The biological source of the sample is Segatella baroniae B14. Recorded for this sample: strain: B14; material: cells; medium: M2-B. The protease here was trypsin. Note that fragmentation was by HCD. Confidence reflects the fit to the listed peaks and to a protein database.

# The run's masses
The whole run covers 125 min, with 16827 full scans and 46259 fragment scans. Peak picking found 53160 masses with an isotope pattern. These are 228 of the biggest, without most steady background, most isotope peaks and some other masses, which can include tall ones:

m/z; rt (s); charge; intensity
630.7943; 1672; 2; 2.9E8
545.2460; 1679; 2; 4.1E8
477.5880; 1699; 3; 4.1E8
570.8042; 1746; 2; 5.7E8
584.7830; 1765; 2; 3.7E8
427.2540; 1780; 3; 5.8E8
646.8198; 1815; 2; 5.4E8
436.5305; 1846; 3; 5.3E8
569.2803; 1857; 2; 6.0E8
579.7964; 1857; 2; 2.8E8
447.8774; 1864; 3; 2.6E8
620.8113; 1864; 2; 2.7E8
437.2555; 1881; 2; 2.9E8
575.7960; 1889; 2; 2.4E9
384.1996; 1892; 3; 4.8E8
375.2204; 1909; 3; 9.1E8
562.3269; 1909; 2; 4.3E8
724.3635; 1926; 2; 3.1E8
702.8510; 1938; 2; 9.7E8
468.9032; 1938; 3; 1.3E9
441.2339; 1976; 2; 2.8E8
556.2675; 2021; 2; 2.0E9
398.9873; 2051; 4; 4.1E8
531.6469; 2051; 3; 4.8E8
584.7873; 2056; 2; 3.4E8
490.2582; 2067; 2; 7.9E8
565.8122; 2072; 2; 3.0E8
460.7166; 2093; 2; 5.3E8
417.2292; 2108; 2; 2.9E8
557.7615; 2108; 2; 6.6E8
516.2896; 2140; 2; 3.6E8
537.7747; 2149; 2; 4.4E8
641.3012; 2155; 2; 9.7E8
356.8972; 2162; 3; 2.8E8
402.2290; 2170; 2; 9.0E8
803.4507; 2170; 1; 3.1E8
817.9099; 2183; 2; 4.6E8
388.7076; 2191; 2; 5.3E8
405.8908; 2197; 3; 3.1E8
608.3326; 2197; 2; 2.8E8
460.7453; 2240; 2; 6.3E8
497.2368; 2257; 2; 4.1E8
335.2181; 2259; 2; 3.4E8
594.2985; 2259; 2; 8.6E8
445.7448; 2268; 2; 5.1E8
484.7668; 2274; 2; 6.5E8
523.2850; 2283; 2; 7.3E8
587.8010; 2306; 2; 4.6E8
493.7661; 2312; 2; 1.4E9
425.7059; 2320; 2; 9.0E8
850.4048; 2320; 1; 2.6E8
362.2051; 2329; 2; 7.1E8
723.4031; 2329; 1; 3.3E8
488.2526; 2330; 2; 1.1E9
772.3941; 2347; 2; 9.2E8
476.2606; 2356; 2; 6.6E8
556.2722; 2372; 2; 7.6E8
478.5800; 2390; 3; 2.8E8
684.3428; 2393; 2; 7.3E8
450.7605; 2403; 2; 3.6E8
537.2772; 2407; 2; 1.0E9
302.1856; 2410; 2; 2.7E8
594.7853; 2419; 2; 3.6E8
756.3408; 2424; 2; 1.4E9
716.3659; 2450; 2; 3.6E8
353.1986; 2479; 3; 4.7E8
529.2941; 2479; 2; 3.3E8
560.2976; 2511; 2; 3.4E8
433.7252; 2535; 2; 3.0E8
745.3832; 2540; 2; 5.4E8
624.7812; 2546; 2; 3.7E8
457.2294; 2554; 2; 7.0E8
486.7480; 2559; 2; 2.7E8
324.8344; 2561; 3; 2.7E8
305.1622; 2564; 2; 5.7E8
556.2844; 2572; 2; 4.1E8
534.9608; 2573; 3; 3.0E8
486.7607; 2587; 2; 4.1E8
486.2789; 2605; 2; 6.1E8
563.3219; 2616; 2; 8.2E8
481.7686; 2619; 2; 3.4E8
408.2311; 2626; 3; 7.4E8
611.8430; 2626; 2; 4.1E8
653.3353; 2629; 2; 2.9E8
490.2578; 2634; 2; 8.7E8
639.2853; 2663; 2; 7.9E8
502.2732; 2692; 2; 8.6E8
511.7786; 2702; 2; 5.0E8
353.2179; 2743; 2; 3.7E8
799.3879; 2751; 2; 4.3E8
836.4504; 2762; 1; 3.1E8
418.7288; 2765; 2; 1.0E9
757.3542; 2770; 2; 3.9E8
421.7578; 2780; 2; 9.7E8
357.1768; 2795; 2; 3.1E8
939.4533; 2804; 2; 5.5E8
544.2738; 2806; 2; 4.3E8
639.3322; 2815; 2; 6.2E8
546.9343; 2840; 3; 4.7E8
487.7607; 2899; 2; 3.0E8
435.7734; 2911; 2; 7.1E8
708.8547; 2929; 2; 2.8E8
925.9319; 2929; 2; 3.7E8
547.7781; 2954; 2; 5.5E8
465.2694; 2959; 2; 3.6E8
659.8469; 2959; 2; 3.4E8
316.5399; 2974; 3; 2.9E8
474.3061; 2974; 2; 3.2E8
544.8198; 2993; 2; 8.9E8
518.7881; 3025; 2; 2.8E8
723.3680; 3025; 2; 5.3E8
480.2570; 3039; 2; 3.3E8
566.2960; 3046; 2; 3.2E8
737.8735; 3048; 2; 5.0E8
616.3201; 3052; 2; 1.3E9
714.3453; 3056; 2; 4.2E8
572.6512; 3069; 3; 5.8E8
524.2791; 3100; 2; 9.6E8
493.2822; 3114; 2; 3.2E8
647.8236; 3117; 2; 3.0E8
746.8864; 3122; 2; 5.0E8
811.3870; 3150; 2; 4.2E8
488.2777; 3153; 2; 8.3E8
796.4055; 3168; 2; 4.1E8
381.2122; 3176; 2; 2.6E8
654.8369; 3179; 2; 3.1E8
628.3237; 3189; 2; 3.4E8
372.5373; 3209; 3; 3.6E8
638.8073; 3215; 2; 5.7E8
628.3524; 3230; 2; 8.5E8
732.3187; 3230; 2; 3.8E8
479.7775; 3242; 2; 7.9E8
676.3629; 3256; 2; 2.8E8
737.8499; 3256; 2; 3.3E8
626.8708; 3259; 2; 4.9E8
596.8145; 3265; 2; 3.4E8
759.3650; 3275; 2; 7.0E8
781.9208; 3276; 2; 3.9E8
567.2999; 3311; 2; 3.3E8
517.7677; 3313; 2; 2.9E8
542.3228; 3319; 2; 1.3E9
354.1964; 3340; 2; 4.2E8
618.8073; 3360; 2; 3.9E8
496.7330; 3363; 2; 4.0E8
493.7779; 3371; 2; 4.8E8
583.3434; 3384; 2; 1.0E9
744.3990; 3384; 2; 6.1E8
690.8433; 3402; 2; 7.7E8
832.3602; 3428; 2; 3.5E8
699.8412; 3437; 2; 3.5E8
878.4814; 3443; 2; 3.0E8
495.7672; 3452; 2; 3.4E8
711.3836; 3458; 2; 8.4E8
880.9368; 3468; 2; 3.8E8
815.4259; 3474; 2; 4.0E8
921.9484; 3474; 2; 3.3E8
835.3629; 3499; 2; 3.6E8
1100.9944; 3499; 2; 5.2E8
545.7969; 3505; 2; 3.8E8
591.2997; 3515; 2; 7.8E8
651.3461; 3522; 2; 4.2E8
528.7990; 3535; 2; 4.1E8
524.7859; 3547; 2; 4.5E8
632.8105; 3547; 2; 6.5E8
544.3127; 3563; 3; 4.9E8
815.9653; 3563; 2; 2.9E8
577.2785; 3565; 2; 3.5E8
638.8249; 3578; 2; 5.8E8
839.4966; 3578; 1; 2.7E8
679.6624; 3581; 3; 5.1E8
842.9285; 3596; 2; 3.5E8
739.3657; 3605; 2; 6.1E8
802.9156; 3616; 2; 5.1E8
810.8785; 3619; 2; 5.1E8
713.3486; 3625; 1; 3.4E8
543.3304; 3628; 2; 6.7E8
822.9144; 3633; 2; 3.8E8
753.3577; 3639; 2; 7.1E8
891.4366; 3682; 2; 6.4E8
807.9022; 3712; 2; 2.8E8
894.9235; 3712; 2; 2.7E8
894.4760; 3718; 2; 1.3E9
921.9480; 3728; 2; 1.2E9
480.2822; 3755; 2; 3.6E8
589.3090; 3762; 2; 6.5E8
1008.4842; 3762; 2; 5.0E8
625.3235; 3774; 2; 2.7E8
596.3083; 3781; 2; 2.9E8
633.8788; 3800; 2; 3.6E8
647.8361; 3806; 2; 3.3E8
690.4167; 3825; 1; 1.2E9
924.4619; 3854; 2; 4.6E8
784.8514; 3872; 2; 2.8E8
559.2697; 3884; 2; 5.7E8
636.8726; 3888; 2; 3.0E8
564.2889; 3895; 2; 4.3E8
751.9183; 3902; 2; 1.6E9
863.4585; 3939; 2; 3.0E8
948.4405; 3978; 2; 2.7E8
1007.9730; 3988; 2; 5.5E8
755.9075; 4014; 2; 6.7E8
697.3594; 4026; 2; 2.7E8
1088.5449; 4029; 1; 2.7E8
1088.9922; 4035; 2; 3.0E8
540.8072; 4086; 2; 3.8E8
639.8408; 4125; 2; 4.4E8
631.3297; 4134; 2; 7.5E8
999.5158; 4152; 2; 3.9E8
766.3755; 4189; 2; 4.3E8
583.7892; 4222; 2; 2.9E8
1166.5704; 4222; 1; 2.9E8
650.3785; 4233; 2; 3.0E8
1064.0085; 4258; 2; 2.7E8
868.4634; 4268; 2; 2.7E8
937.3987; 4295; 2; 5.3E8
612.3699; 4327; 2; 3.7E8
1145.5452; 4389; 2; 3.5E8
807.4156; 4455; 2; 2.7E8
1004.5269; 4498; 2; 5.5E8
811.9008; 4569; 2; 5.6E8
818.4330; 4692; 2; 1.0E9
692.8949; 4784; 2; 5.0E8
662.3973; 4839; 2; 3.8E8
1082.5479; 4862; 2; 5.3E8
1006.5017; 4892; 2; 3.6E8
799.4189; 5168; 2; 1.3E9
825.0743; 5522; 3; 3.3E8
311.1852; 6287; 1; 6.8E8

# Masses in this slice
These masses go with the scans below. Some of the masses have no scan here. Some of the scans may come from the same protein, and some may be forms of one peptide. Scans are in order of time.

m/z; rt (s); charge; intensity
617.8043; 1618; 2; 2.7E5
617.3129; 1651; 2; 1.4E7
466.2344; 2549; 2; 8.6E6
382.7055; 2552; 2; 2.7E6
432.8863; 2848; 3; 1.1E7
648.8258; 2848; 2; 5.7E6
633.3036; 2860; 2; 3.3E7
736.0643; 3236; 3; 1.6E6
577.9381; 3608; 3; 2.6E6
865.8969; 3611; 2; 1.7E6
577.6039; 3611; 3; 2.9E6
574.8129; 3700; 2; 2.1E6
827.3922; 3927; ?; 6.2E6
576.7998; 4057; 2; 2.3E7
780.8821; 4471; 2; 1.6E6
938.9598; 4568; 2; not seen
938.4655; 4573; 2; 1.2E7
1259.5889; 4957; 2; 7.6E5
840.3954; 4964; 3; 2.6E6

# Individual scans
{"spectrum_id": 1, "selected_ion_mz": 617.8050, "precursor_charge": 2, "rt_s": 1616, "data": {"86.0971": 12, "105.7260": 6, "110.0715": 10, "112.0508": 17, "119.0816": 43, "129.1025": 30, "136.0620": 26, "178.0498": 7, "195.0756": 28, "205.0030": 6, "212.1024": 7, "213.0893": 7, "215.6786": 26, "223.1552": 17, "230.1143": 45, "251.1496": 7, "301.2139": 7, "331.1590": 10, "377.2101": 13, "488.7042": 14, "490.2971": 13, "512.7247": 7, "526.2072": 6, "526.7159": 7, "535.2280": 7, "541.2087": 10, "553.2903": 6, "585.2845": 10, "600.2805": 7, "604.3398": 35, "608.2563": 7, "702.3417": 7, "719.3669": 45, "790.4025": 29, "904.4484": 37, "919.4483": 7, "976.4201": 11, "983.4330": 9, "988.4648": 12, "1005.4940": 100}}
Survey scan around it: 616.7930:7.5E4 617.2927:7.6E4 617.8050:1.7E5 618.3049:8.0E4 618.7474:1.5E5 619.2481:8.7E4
Fragment assignments: 377.2101 = y3 +TTR, 490.2971 = y4 +I, 604.3398 = y5 +N, 719.3669 = y6 +N(+0.98), 790.4025 = y7 +A, 904.4484 = y8 +N, 1005.4940 = y9 +T, 230.1143 = b2 +TQ, 331.1590 = b3 +T, 702.3417 = y6-NH3, 988.4648 = y9-NH3, 212.1024 = b2-H2O, 213.0893 = b2-NH3, 86.0971 = immonium L/I
Suggested sequence: TQTNAN(+0.98)NITTR (prob. 95%)

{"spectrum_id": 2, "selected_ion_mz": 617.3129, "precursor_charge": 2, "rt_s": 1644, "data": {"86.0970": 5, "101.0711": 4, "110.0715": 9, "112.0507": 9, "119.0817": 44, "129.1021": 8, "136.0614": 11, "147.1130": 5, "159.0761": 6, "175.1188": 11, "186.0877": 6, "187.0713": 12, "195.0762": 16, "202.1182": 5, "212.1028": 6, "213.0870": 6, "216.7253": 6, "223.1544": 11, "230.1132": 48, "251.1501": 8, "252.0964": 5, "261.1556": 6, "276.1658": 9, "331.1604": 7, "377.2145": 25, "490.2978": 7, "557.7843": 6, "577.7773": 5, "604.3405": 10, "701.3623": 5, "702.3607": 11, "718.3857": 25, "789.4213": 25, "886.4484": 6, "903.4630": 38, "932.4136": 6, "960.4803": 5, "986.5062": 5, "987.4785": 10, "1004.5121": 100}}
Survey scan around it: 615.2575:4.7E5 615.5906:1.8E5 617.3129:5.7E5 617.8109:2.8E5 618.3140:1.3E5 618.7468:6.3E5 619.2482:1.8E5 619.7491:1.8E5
Against scan 1, this peptide measures about 0.98 Da lighter. Shared peaks include scan 1's b2, b3, y3, y4 and y5. Shifted by that mass: scan 1's y6 to 718.3857, y7 to 789.4213, y8 to 903.4630, y9 to 1004.5121.
Fragment assignments: 175.1188 = y1 +R, 276.1658 = y2 +T, 377.2145 = y3 +T, 490.2978 = y4 +I, 604.3405 = y5 +N, 718.3857 = y6 +N, 789.4213 = y7 +A, 903.4630 = y8 +N, 1004.5121 = y9 +T, 230.1132 = b2 +TQ, 331.1604 = b3 +T, 701.3623 = y6-NH3, 986.5062 = y9-H2O, 987.4785 = y9-NH3, 557.7843 = y10-H2O++, 212.1028 = b2-H2O, 213.0870 = b2-NH3, 202.1182 = a2, 186.0877 = int(NA), 86.0970 = immonium L/I, 101.0711 = immonium Q
Suggested sequence: TQTNANNITTR (prob. 99%)

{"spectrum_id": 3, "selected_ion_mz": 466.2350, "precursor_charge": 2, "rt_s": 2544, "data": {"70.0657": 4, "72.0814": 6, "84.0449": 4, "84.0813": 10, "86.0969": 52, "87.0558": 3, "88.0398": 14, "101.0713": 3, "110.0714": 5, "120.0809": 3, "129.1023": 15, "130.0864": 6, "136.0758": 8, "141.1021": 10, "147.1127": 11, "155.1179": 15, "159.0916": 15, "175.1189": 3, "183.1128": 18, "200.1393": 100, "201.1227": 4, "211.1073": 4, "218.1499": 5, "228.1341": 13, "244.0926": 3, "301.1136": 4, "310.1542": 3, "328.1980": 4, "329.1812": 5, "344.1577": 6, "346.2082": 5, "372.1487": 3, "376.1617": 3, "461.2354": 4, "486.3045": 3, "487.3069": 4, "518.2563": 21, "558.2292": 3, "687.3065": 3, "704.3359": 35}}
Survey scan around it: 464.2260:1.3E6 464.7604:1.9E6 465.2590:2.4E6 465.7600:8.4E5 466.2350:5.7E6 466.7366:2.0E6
Fragment assignments: 147.1127 = y1 +K, 218.1499 = y2 +A, 346.2082 = y3 +Q, 461.2354 = y4 +D, 518.2563 = y5 +G, 704.3359 = y6 +W, 228.1341 = b2 +NI, 129.1023 = y1-H2O, 130.0864 = y1-NH3, 201.1227 = y2-NH3, 328.1980 = y3-H2O, 329.1812 = y3-NH3, 687.3065 = y6-NH3, 344.1577 = y6-NH3++, 211.1073 = b2-NH3, 87.0558 = a1, 200.1393 = a2, 244.0926 = int(DQ), 301.1136 = int(GDQ), 372.1487 = int(GDQA), 84.0449 = immonium Q-NH3, 84.0813 = immonium K-NH3, 86.0969 = immonium L/I, 88.0398 = immonium D, 101.0713 = immonium Q, 159.0916 = immonium W
Suggested sequence: NIWGDQAK (prob. 99%)

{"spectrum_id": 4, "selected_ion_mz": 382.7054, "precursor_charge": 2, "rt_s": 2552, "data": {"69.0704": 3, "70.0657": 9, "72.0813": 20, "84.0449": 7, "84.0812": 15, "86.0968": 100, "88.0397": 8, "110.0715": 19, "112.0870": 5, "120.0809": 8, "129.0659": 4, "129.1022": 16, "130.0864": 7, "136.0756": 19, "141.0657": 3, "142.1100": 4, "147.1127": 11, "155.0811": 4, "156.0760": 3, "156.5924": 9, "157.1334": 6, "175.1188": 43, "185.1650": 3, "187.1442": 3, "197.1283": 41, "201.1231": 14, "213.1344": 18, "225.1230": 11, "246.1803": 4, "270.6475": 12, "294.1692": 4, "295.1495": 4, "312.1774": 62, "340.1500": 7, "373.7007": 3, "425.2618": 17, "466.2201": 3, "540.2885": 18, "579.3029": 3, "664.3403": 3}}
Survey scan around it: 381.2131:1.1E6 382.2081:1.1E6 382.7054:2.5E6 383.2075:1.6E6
Fragment assignments: -
Suggested sequence: not identified

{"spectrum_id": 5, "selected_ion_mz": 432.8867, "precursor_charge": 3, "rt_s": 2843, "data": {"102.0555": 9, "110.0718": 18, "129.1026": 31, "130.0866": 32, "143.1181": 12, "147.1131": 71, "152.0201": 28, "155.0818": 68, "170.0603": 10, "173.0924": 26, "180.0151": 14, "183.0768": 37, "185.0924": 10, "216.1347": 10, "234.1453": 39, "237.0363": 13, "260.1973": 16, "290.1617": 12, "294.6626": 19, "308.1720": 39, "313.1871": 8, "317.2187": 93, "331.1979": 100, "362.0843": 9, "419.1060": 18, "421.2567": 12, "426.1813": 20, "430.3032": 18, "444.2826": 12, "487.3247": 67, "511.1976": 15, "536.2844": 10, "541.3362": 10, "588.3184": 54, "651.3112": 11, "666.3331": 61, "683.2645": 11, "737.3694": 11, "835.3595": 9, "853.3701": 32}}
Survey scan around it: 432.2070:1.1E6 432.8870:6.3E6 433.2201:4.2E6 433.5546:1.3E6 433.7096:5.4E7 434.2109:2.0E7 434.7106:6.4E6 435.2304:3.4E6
Fragment assignments: 147.1131 = y1 +K, 234.1453 = y2 +S, 331.1979 = y3 +P, 444.2826 = y4 +I, 308.1720 = b3 +GIH, 421.2567 = b4 +I, 536.2844 = b5 +D, 651.3112 = b6 +D, 853.3701 = b8 +SD, 129.1026 = y1-H2O, 130.0866 = y1-NH3, 216.1347 = y2-H2O, 313.1871 = y3-H2O, 290.1617 = b3-H2O, 835.3595 = b8-H2O, 143.1181 = a2, 110.0718 = immonium H
Suggested sequence: GIHIDDSDIPSK (prob. 99%)

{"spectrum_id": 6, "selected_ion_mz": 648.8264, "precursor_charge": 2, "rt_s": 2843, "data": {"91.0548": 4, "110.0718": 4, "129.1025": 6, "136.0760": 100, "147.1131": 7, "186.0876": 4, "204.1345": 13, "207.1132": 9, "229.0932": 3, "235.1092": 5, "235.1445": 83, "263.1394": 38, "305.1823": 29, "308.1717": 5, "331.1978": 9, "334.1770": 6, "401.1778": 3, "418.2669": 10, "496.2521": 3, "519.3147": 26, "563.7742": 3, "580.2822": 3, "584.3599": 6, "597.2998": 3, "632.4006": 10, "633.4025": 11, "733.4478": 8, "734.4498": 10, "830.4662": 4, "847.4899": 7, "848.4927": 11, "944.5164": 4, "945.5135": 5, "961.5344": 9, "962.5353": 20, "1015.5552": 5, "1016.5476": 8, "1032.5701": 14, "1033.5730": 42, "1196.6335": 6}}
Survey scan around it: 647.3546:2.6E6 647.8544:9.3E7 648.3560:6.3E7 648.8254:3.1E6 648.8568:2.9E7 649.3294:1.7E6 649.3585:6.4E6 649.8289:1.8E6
Same neutral mass as scan 5, at another charge and at about the same time. Recurring here: that scan's b3, y1 and y3.
Fragment assignments: 147.1131 = y1 +K, 331.1978 = y3 +PS, 563.7742 = y10++, 308.1717 = b3 +GIH, 129.1025 = y1-H2O, 110.0718 = immonium H
Suggested sequence: GIHIDDSDIPSK (prob. 90%)
Another precursor seems to contribute: VYANNTITITGK (2+), giving 204.1345 = y2, 263.1394 = b2, 305.1823 = y3, 334.1770 = b3, 418.2669 = y4, 519.3147 = y5, 632.4006 = y6, 733.4478 = y7, 847.4899 = y8, 961.5344 = y9, 1032.5701 = y10

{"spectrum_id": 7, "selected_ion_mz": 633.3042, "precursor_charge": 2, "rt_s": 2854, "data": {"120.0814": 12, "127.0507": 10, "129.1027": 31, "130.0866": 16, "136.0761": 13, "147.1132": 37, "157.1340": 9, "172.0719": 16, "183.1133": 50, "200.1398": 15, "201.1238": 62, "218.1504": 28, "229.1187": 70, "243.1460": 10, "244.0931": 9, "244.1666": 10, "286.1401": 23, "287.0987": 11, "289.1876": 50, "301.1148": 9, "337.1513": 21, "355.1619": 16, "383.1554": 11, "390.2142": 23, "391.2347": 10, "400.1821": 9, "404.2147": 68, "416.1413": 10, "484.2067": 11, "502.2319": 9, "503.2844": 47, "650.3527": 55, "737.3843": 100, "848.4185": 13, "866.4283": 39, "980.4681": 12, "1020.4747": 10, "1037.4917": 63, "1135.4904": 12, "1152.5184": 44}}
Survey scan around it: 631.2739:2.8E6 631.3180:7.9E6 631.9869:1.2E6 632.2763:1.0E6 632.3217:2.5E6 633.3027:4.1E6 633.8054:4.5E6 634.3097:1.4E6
Fragment assignments: 147.1132 = y1 +K, 218.1504 = y2 +A, 289.1876 = y3 +A, 404.2147 = y4 +D, 503.2844 = y5 +V, 650.3527 = y6 +F, 737.3843 = y7 +S, 866.4283 = y8 +E, 980.4681 = y9 +N, 1037.4917 = y10 +G, 1152.5184 = y11 +D, 229.1187 = b2 +LD, 286.1401 = b3 +G, 400.1821 = b4 +N, 129.1027 = y1-H2O, 130.0866 = y1-NH3, 200.1398 = y2-H2O, 848.4185 = y8-H2O, 1020.4747 = y10-NH3, 1135.4904 = y11-NH3, 383.1554 = b4-NH3, 201.1238 = a2, 172.0719 = int(GN), 244.0931 = int(NE), 287.0987 = int(DGN), 301.1148 = int(GNE), 416.1413 = int(DGNE), 120.0814 = immonium F
Suggested sequence: LDGNESFVDAAK (prob. 99%)

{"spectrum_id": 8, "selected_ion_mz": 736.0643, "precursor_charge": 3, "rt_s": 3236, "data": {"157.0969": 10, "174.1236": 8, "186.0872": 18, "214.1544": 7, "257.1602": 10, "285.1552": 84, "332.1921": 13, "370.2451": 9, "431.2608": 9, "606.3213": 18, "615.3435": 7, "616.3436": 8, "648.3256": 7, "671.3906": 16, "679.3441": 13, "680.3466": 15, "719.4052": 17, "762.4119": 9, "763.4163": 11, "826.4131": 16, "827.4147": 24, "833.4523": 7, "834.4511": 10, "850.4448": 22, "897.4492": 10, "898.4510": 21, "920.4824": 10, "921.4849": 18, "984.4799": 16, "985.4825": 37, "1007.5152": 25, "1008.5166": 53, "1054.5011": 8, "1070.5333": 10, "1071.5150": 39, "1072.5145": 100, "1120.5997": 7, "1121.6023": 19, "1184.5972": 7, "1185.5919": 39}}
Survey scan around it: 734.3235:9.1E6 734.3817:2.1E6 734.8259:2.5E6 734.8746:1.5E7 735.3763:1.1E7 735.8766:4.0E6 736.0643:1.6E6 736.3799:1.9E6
Fragment assignments: -
Suggested sequence: unassigned

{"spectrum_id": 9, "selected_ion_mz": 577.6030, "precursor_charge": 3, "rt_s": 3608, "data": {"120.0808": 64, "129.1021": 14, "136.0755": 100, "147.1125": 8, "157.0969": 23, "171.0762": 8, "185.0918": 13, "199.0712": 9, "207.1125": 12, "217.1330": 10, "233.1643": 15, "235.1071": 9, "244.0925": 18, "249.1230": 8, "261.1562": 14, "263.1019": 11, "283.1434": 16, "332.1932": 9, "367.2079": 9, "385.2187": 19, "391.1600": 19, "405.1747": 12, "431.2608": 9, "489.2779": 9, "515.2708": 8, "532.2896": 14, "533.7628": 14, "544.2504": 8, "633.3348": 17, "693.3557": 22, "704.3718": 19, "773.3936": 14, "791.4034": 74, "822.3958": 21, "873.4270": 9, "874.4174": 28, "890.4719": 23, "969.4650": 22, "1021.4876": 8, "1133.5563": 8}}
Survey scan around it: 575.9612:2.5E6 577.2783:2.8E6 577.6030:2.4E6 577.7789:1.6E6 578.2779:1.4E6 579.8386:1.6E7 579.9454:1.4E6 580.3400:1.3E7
Fragment assignments: 147.1125 = y1 +K, 385.2187 = y3 +HT, 532.2896 = y4 +F, 633.3348 = y5 +T, 704.3718 = y6 +A, 791.4034 = y7 +S, 890.4719 = y8 +V, 1133.5563 = y10 +DQ, 129.1021 = y1-H2O, 367.2079 = y3-H2O, 773.3936 = y7-H2O, 199.0712 = b2-H2O, 207.1125 = int(AY-CO), 235.1071 = int(AY), 244.0925 = int(DQ), 249.1230 = int(TF), 263.1019 = int(FD), 391.1600 = int(FDQ), 120.0808 = immonium F, 136.0755 = immonium Y
Suggested sequence: ESAYFDQVSATFHTK (prob. 99%)
Another precursor seems to contribute: SPFEFDVANK (2+), giving 185.0918 = b2, 261.1562 = y2, 332.1932 = y3, 431.2608 = y4, 693.3557 = y6, 822.3958 = y7, 969.4650 = y8

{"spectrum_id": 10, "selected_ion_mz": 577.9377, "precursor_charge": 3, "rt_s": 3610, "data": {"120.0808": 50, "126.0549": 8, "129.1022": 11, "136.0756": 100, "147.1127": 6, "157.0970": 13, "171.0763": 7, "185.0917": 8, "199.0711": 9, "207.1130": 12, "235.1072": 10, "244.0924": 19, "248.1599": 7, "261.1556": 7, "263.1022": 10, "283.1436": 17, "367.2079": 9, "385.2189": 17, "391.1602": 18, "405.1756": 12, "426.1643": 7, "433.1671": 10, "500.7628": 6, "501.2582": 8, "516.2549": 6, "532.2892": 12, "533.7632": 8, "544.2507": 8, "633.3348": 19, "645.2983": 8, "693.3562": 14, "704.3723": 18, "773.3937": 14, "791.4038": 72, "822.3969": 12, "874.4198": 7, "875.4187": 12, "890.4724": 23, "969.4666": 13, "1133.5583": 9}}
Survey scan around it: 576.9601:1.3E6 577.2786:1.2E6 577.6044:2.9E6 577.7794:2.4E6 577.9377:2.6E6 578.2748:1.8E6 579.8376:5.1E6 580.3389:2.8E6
Fragment assignments: 147.1127 = y1 +K, 248.1599 = y2 +T, 385.2189 = y3 +H, 532.2892 = y4 +F, 633.3348 = y5 +T, 704.3723 = y6 +A, 791.4038 = y7 +S, 890.4724 = y8 +V, 1133.5583 = y10 +DQ, 129.1022 = y1-H2O, 367.2079 = y3-H2O, 773.3937 = y7-H2O, 500.7628 = y9-H2O++, 501.2582 = y9-NH3++, 199.0711 = b2-H2O, 433.1671 = b4-H2O, 207.1130 = int(AY-CO), 235.1072 = int(AY), 244.0924 = int(DQ), 263.1022 = int(FD), 391.1602 = int(FDQ), 426.1643 = int(YFD), 120.0808 = immonium F, 136.0756 = immonium Y
Suggested sequence: ESAYFDQVSATFHTK picked at isotope +1 (prob. 99%)

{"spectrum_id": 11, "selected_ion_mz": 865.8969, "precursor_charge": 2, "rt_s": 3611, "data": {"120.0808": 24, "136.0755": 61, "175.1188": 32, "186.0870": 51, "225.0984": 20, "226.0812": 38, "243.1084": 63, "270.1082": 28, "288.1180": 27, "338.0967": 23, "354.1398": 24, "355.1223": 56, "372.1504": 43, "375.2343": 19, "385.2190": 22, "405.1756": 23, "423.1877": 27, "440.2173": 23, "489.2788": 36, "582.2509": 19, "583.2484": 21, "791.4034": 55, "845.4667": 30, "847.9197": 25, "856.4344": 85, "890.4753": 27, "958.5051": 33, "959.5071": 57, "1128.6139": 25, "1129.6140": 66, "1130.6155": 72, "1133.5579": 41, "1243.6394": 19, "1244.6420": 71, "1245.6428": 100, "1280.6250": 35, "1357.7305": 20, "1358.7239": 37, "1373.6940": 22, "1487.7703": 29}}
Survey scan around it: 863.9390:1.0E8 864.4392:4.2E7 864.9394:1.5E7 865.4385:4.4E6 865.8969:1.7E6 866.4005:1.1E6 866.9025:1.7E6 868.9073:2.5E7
Same neutral mass as scan 9, in a different charge state and at about the same time. Recurring here: scan 9's y3, y7, y8 and y10.
Fragment assignments: 385.2190 = y3 +HTK, 791.4034 = y7, 890.4753 = y8 +V, 1133.5579 = y10 +DQ, 1280.6250 = y11 +F, 288.1180 = b3 +ESA, 270.1082 = b3-H2O, 120.0808 = immonium F, 136.0755 = immonium Y
Suggested sequence: ESAYFDQVSATFHTK (prob. 90%)

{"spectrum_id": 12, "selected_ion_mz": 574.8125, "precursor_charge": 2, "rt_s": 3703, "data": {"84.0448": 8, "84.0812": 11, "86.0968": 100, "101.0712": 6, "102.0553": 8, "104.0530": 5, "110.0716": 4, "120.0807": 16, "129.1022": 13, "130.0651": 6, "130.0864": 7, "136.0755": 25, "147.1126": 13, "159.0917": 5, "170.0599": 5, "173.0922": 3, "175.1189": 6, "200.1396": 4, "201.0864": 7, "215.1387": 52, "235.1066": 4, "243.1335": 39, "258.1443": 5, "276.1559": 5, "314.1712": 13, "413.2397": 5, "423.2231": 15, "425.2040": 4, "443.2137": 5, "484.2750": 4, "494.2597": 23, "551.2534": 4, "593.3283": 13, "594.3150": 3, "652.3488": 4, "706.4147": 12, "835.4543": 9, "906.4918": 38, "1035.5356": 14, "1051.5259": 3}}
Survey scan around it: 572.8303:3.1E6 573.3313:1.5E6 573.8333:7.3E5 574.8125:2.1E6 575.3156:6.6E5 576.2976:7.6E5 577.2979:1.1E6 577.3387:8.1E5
Fragment assignments: 147.1126 = y1 +K, 276.1559 = y2 +E, 423.2231 = y3 +F, 494.2597 = y4 +A, 593.3283 = y5 +V, 706.4147 = y6 +L, 835.4543 = y7 +E, 906.4918 = y8 +A, 1035.5356 = y9 +E, 243.1335 = b2 +IE, 314.1712 = b3 +A, 443.2137 = b4 +E, 129.1022 = y1-H2O, 130.0864 = y1-NH3, 258.1443 = y2-H2O, 425.2040 = b4-H2O, 215.1387 = a2, 173.0922 = int(EA-CO), 201.0864 = int(EA), 413.2397 = int(AELV), 84.0448 = immonium E-H2O, 84.0812 = immonium K-NH3, 86.0968 = immonium L/I, 102.0553 = immonium E, 120.0807 = immonium F
Suggested sequence: IEAELVAFEK (prob. 99%)

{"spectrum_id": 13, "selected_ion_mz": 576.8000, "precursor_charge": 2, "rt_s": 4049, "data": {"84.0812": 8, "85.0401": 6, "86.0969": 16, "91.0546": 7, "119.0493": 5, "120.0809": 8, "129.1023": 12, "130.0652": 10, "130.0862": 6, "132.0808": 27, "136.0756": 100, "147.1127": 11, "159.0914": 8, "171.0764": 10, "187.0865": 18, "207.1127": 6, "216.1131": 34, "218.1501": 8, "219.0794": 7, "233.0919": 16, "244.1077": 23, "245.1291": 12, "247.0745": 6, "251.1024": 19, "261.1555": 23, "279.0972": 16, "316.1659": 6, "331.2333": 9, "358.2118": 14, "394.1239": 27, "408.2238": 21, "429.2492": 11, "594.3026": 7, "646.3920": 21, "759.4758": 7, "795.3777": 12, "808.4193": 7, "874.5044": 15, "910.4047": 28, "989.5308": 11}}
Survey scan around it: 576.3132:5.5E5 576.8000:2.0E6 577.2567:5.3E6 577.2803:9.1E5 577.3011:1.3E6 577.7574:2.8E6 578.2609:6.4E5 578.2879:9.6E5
Fragment assignments: 147.1127 = y1 +K, 218.1501 = y2 +A, 331.2333 = y3 +L, 646.3920 = y6 +APF, 759.4758 = y7 +L, 874.5044 = y8 +D, 989.5308 = y9 +D, 279.0972 = b2 +YD, 394.1239 = b3 +D, 129.1023 = y1-H2O, 130.0862 = y1-NH3, 251.1024 = a2, 245.1291 = int(PF), 316.1659 = int(APF), 358.2118 = int(PFL), 429.2492 = int(LAPF), 84.0812 = immonium K-NH3, 86.0969 = immonium L/I, 120.0809 = immonium F, 136.0756 = immonium Y
Suggested sequence: YDDLAPFLAK (prob. 99%)
Another precursor seems to contribute: GWDSNWFGGK (2+), giving 244.1077 = b2, 261.1555 = y3, 408.2238 = y4, 594.3026 = y5, 795.3777 = y7, 910.4047 = y8

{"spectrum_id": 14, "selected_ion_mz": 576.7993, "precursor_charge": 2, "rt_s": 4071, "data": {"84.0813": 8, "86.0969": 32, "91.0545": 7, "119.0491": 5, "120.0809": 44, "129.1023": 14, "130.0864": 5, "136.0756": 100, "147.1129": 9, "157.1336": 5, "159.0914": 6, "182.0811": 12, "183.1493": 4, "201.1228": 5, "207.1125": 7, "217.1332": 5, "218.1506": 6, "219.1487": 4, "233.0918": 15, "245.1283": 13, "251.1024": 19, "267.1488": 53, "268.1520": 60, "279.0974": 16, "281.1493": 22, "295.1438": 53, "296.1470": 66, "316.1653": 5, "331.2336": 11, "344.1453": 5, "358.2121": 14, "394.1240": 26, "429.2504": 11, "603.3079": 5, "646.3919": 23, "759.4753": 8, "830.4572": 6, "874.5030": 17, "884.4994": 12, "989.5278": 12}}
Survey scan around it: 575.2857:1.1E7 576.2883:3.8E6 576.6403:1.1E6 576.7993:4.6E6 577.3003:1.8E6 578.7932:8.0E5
The same precursor as scan 13 and at about the same time. The peaks in common include that scan's b3, y1, y2, y3, y6, y7, y8 and y9.
Fragment assignments: 147.1129 = y1 +K, 218.1506 = y2 +A, 331.2336 = y3 +L, 646.3919 = y6 +APF, 759.4753 = y7 +L, 874.5030 = y8 +D, 989.5278 = y9 +D, 279.0974 = b2 +YD, 394.1240 = b3 +D, 129.1023 = y1-H2O, 130.0864 = y1-NH3, 201.1228 = y2-NH3, 251.1024 = a2, 217.1332 = int(PF-CO), 245.1283 = int(PF), 316.1653 = int(APF), 344.1453 = int(DDL), 358.2121 = int(PFL), 429.2504 = int(LAPF), 84.0813 = immonium K-NH3, 86.0969 = immonium L/I, 120.0809 = immonium F, 136.0756 = immonium Y
Suggested sequence: YDDLAPFLAK (prob. 99%)

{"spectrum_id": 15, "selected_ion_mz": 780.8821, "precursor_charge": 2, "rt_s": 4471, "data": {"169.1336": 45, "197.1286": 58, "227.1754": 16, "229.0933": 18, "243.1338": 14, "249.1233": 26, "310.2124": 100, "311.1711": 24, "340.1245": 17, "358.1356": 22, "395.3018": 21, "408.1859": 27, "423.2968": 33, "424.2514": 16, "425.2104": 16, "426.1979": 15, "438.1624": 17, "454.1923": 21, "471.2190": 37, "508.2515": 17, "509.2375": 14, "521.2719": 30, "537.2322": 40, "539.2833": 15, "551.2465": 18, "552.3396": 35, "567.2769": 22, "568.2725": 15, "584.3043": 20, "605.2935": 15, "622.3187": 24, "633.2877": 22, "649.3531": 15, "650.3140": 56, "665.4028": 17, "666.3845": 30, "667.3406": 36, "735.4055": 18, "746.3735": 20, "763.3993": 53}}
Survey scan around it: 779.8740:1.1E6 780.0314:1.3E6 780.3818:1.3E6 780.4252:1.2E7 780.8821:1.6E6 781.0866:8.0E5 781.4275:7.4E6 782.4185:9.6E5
Fragment assignments: -
Suggested sequence: no peptide assigned

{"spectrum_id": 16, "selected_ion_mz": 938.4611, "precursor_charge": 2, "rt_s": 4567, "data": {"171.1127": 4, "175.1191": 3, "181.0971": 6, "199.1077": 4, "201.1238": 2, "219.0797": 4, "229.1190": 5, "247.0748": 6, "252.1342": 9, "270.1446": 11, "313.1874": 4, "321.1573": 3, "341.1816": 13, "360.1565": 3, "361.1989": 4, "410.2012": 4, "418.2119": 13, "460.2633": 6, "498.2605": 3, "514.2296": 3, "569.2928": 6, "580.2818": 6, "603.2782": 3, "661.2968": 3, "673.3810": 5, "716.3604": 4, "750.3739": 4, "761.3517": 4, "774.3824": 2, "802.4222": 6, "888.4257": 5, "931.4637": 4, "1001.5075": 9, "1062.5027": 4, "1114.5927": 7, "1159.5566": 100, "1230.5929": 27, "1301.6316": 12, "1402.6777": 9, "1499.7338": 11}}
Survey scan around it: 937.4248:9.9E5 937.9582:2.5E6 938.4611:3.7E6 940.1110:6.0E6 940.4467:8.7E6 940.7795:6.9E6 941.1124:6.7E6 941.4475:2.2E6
Fragment assignments: 175.1191 = y1 +R, 361.1989 = y2 +W, 460.2633 = y3 +V, 673.3810 = y5 +NV, 802.4222 = y6 +E, 931.4637 = y7 +E, 1062.5027 = y8 +M, 1159.5566 = y9 +P, 580.2818 = y9++, 1230.5929 = y10 +A, 1301.6316 = y11 +A, 1402.6777 = y12 +T, 1499.7338 = y13 +P, 750.3739 = y13++, 229.1190 = b2 +LD, 716.3604 = b7, 201.1238 = a2, 171.1127 = int(PT-CO), 181.0971 = int(PT-H2O), 199.1077 = int(PT), 252.1342 = int(PTA-H2O), 270.1446 = int(PTA), 313.1874 = int(NVV), 341.1816 = int(PTAA), 360.1565 = int(DFP)
Suggested sequence: LDFPTAAPMEENVVWR picked at isotope +1 (prob. 99%)

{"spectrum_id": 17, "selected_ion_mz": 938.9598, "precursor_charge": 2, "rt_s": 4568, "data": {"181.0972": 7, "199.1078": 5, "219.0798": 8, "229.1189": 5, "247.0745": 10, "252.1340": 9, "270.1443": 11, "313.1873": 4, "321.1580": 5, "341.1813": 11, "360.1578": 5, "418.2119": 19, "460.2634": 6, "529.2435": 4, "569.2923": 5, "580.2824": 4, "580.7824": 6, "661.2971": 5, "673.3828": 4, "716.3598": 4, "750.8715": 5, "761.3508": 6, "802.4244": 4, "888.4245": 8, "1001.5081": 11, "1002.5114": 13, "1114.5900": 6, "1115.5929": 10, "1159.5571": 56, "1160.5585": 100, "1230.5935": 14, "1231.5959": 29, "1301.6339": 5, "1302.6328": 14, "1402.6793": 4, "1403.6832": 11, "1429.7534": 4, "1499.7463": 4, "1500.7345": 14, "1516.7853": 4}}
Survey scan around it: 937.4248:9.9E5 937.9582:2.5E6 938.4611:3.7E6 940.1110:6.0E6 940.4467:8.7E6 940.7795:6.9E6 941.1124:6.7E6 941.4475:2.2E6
Fragment assignments: 460.2634 = y3 +VWR, 673.3828 = y5 +NV, 802.4244 = y6 +E, 1159.5571 = y9 +PME, 580.2824 = y9++, 1230.5935 = y10 +A, 1301.6339 = y11 +A, 1402.6793 = y12 +T, 1499.7463 = y13 +P, 229.1189 = b2 +LD, 716.3598 = b7, 252.1340 = int(PTA-H2O), 270.1443 = int(PTA), 313.1873 = int(NVV), 341.1813 = int(PTAA), 360.1578 = int(DFP), 580.7824 = y9++ isotope, 1160.5585 = y9 isotope, 1231.5959 = y10 isotope, 1302.6328 = y11 isotope, 1403.6832 = y12 isotope
Suggested sequence: LDFPTAAPMEENVVWR picked at isotope +2 (prob. 99%)

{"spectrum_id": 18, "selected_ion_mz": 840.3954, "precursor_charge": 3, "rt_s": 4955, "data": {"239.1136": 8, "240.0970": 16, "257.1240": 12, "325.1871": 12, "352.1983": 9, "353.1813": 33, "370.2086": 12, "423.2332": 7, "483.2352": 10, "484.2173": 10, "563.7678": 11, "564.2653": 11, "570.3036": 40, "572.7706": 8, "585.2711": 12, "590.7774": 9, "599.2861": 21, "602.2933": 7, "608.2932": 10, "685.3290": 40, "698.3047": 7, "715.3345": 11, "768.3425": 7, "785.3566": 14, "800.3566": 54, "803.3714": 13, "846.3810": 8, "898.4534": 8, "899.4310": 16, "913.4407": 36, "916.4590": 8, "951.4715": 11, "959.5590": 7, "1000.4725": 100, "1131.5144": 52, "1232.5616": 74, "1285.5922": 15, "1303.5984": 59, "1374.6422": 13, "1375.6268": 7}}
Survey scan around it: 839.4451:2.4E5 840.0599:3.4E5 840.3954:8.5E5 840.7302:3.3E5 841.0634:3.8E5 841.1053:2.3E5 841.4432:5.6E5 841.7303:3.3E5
Fragment assignments: 423.2332 = y3 +FTR, 570.3036 = y4 +F, 685.3290 = y5 +D, 800.3566 = y6 +D, 913.4407 = y7 +I, 1000.4725 = y8 +S, 1131.5144 = y9 +M, 1232.5616 = y10 +T, 1303.5984 = y11 +A, 1374.6422 = y12 +A, 257.1240 = b2 +QQ, 370.2086 = b3 +I, 602.2933 = b5 +MT, 803.3714 = b7 +SN, 916.4590 = b8 +L, 1285.5922 = y11-H2O, 239.1136 = b2-H2O, 240.0970 = b2-NH3, 352.1983 = b3-H2O, 353.1813 = b3-NH3, 483.2352 = b4-H2O, 484.2173 = b4-NH3, 585.2711 = b5-NH3, 785.3566 = b7-H2O, 898.4534 = b8-H2O, 899.4310 = b8-NH3
Suggested sequence: QQIMTSNLNNAATMSIDDFFTR picked at isotope +1 (prob. 99%)

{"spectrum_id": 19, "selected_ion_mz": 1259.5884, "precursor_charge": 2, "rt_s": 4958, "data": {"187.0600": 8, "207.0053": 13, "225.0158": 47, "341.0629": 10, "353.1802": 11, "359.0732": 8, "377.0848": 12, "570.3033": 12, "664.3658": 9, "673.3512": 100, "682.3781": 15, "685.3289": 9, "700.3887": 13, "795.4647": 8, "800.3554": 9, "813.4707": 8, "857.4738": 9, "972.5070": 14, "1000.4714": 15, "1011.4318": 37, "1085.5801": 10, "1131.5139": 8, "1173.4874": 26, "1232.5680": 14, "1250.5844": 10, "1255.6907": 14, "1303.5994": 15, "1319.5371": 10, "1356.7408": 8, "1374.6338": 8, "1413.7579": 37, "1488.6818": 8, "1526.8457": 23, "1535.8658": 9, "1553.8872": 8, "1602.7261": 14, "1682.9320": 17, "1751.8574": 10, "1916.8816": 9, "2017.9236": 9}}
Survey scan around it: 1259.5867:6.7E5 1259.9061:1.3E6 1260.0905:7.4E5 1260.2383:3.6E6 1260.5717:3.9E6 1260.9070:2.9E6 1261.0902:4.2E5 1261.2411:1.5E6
Fragment assignments: 570.3033 = y4, 685.3289 = y5 +D, 800.3554 = y6 +D, 1000.4714 = y8 +SI, 1131.5139 = y9 +M, 1232.5680 = y10 +T, 1303.5994 = y11 +A, 1374.6338 = y12 +A, 1488.6818 = y13 +N, 1602.7261 = y14 +N, 1916.8816 = y17 +SNL, 2017.9236 = y18 +T, 353.1802 = b3-NH3, 1250.5844 = parent-H2O++
Suggested sequence: QQIMTSNLNNAATMSIDDFFTR (prob. 99%)

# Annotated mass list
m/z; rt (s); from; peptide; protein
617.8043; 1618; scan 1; TQTNAN(+0.98)NITTR; gldN
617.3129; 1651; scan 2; TQTNANNITTR; gldN
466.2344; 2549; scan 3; NIWGDQAK; gldN
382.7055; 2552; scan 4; unknown; -
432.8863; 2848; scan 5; GIHIDDSDIPSK; gldN
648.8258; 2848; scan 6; GIHIDDSDIPSK; gldN
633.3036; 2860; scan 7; LDGNESFVDAAK; gldN
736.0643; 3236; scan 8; unknown; -
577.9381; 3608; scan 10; ESAYFDQVSATFHTK picked at isotope +1; gldN
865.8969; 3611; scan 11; ESAYFDQVSATFHTK; gldN
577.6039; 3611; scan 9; ESAYFDQVSATFHTK; gldN
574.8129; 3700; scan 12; IEAELVAFEK; gldN
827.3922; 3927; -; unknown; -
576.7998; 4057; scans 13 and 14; YDDLAPFLAK; gldN
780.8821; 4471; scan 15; unknown; -
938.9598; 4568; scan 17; LDFPTAAPMEENVVWR picked at isotope +2; gldN
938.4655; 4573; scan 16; LDFPTAAPMEENVVWR picked at isotope +1; gldN
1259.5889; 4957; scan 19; QQIMTSNLNNAATMSIDDFFTR; gldN
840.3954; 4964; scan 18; QQIMTSNLNNAATMSIDDFFTR picked at isotope +1; gldN

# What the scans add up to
- Scans 1, 2, 3, 5, 6, 7, 9, 10, 11, 12, 13, 14, 16, 17, 18 and 19: 9 peptides of GldN family protein (gldN, D8DU40, Segatella baroniae). These scans cover residues 33-43, 46-61, 111-122, 142-153, 162-176, 204-235 and 270-287 of its 342 residues.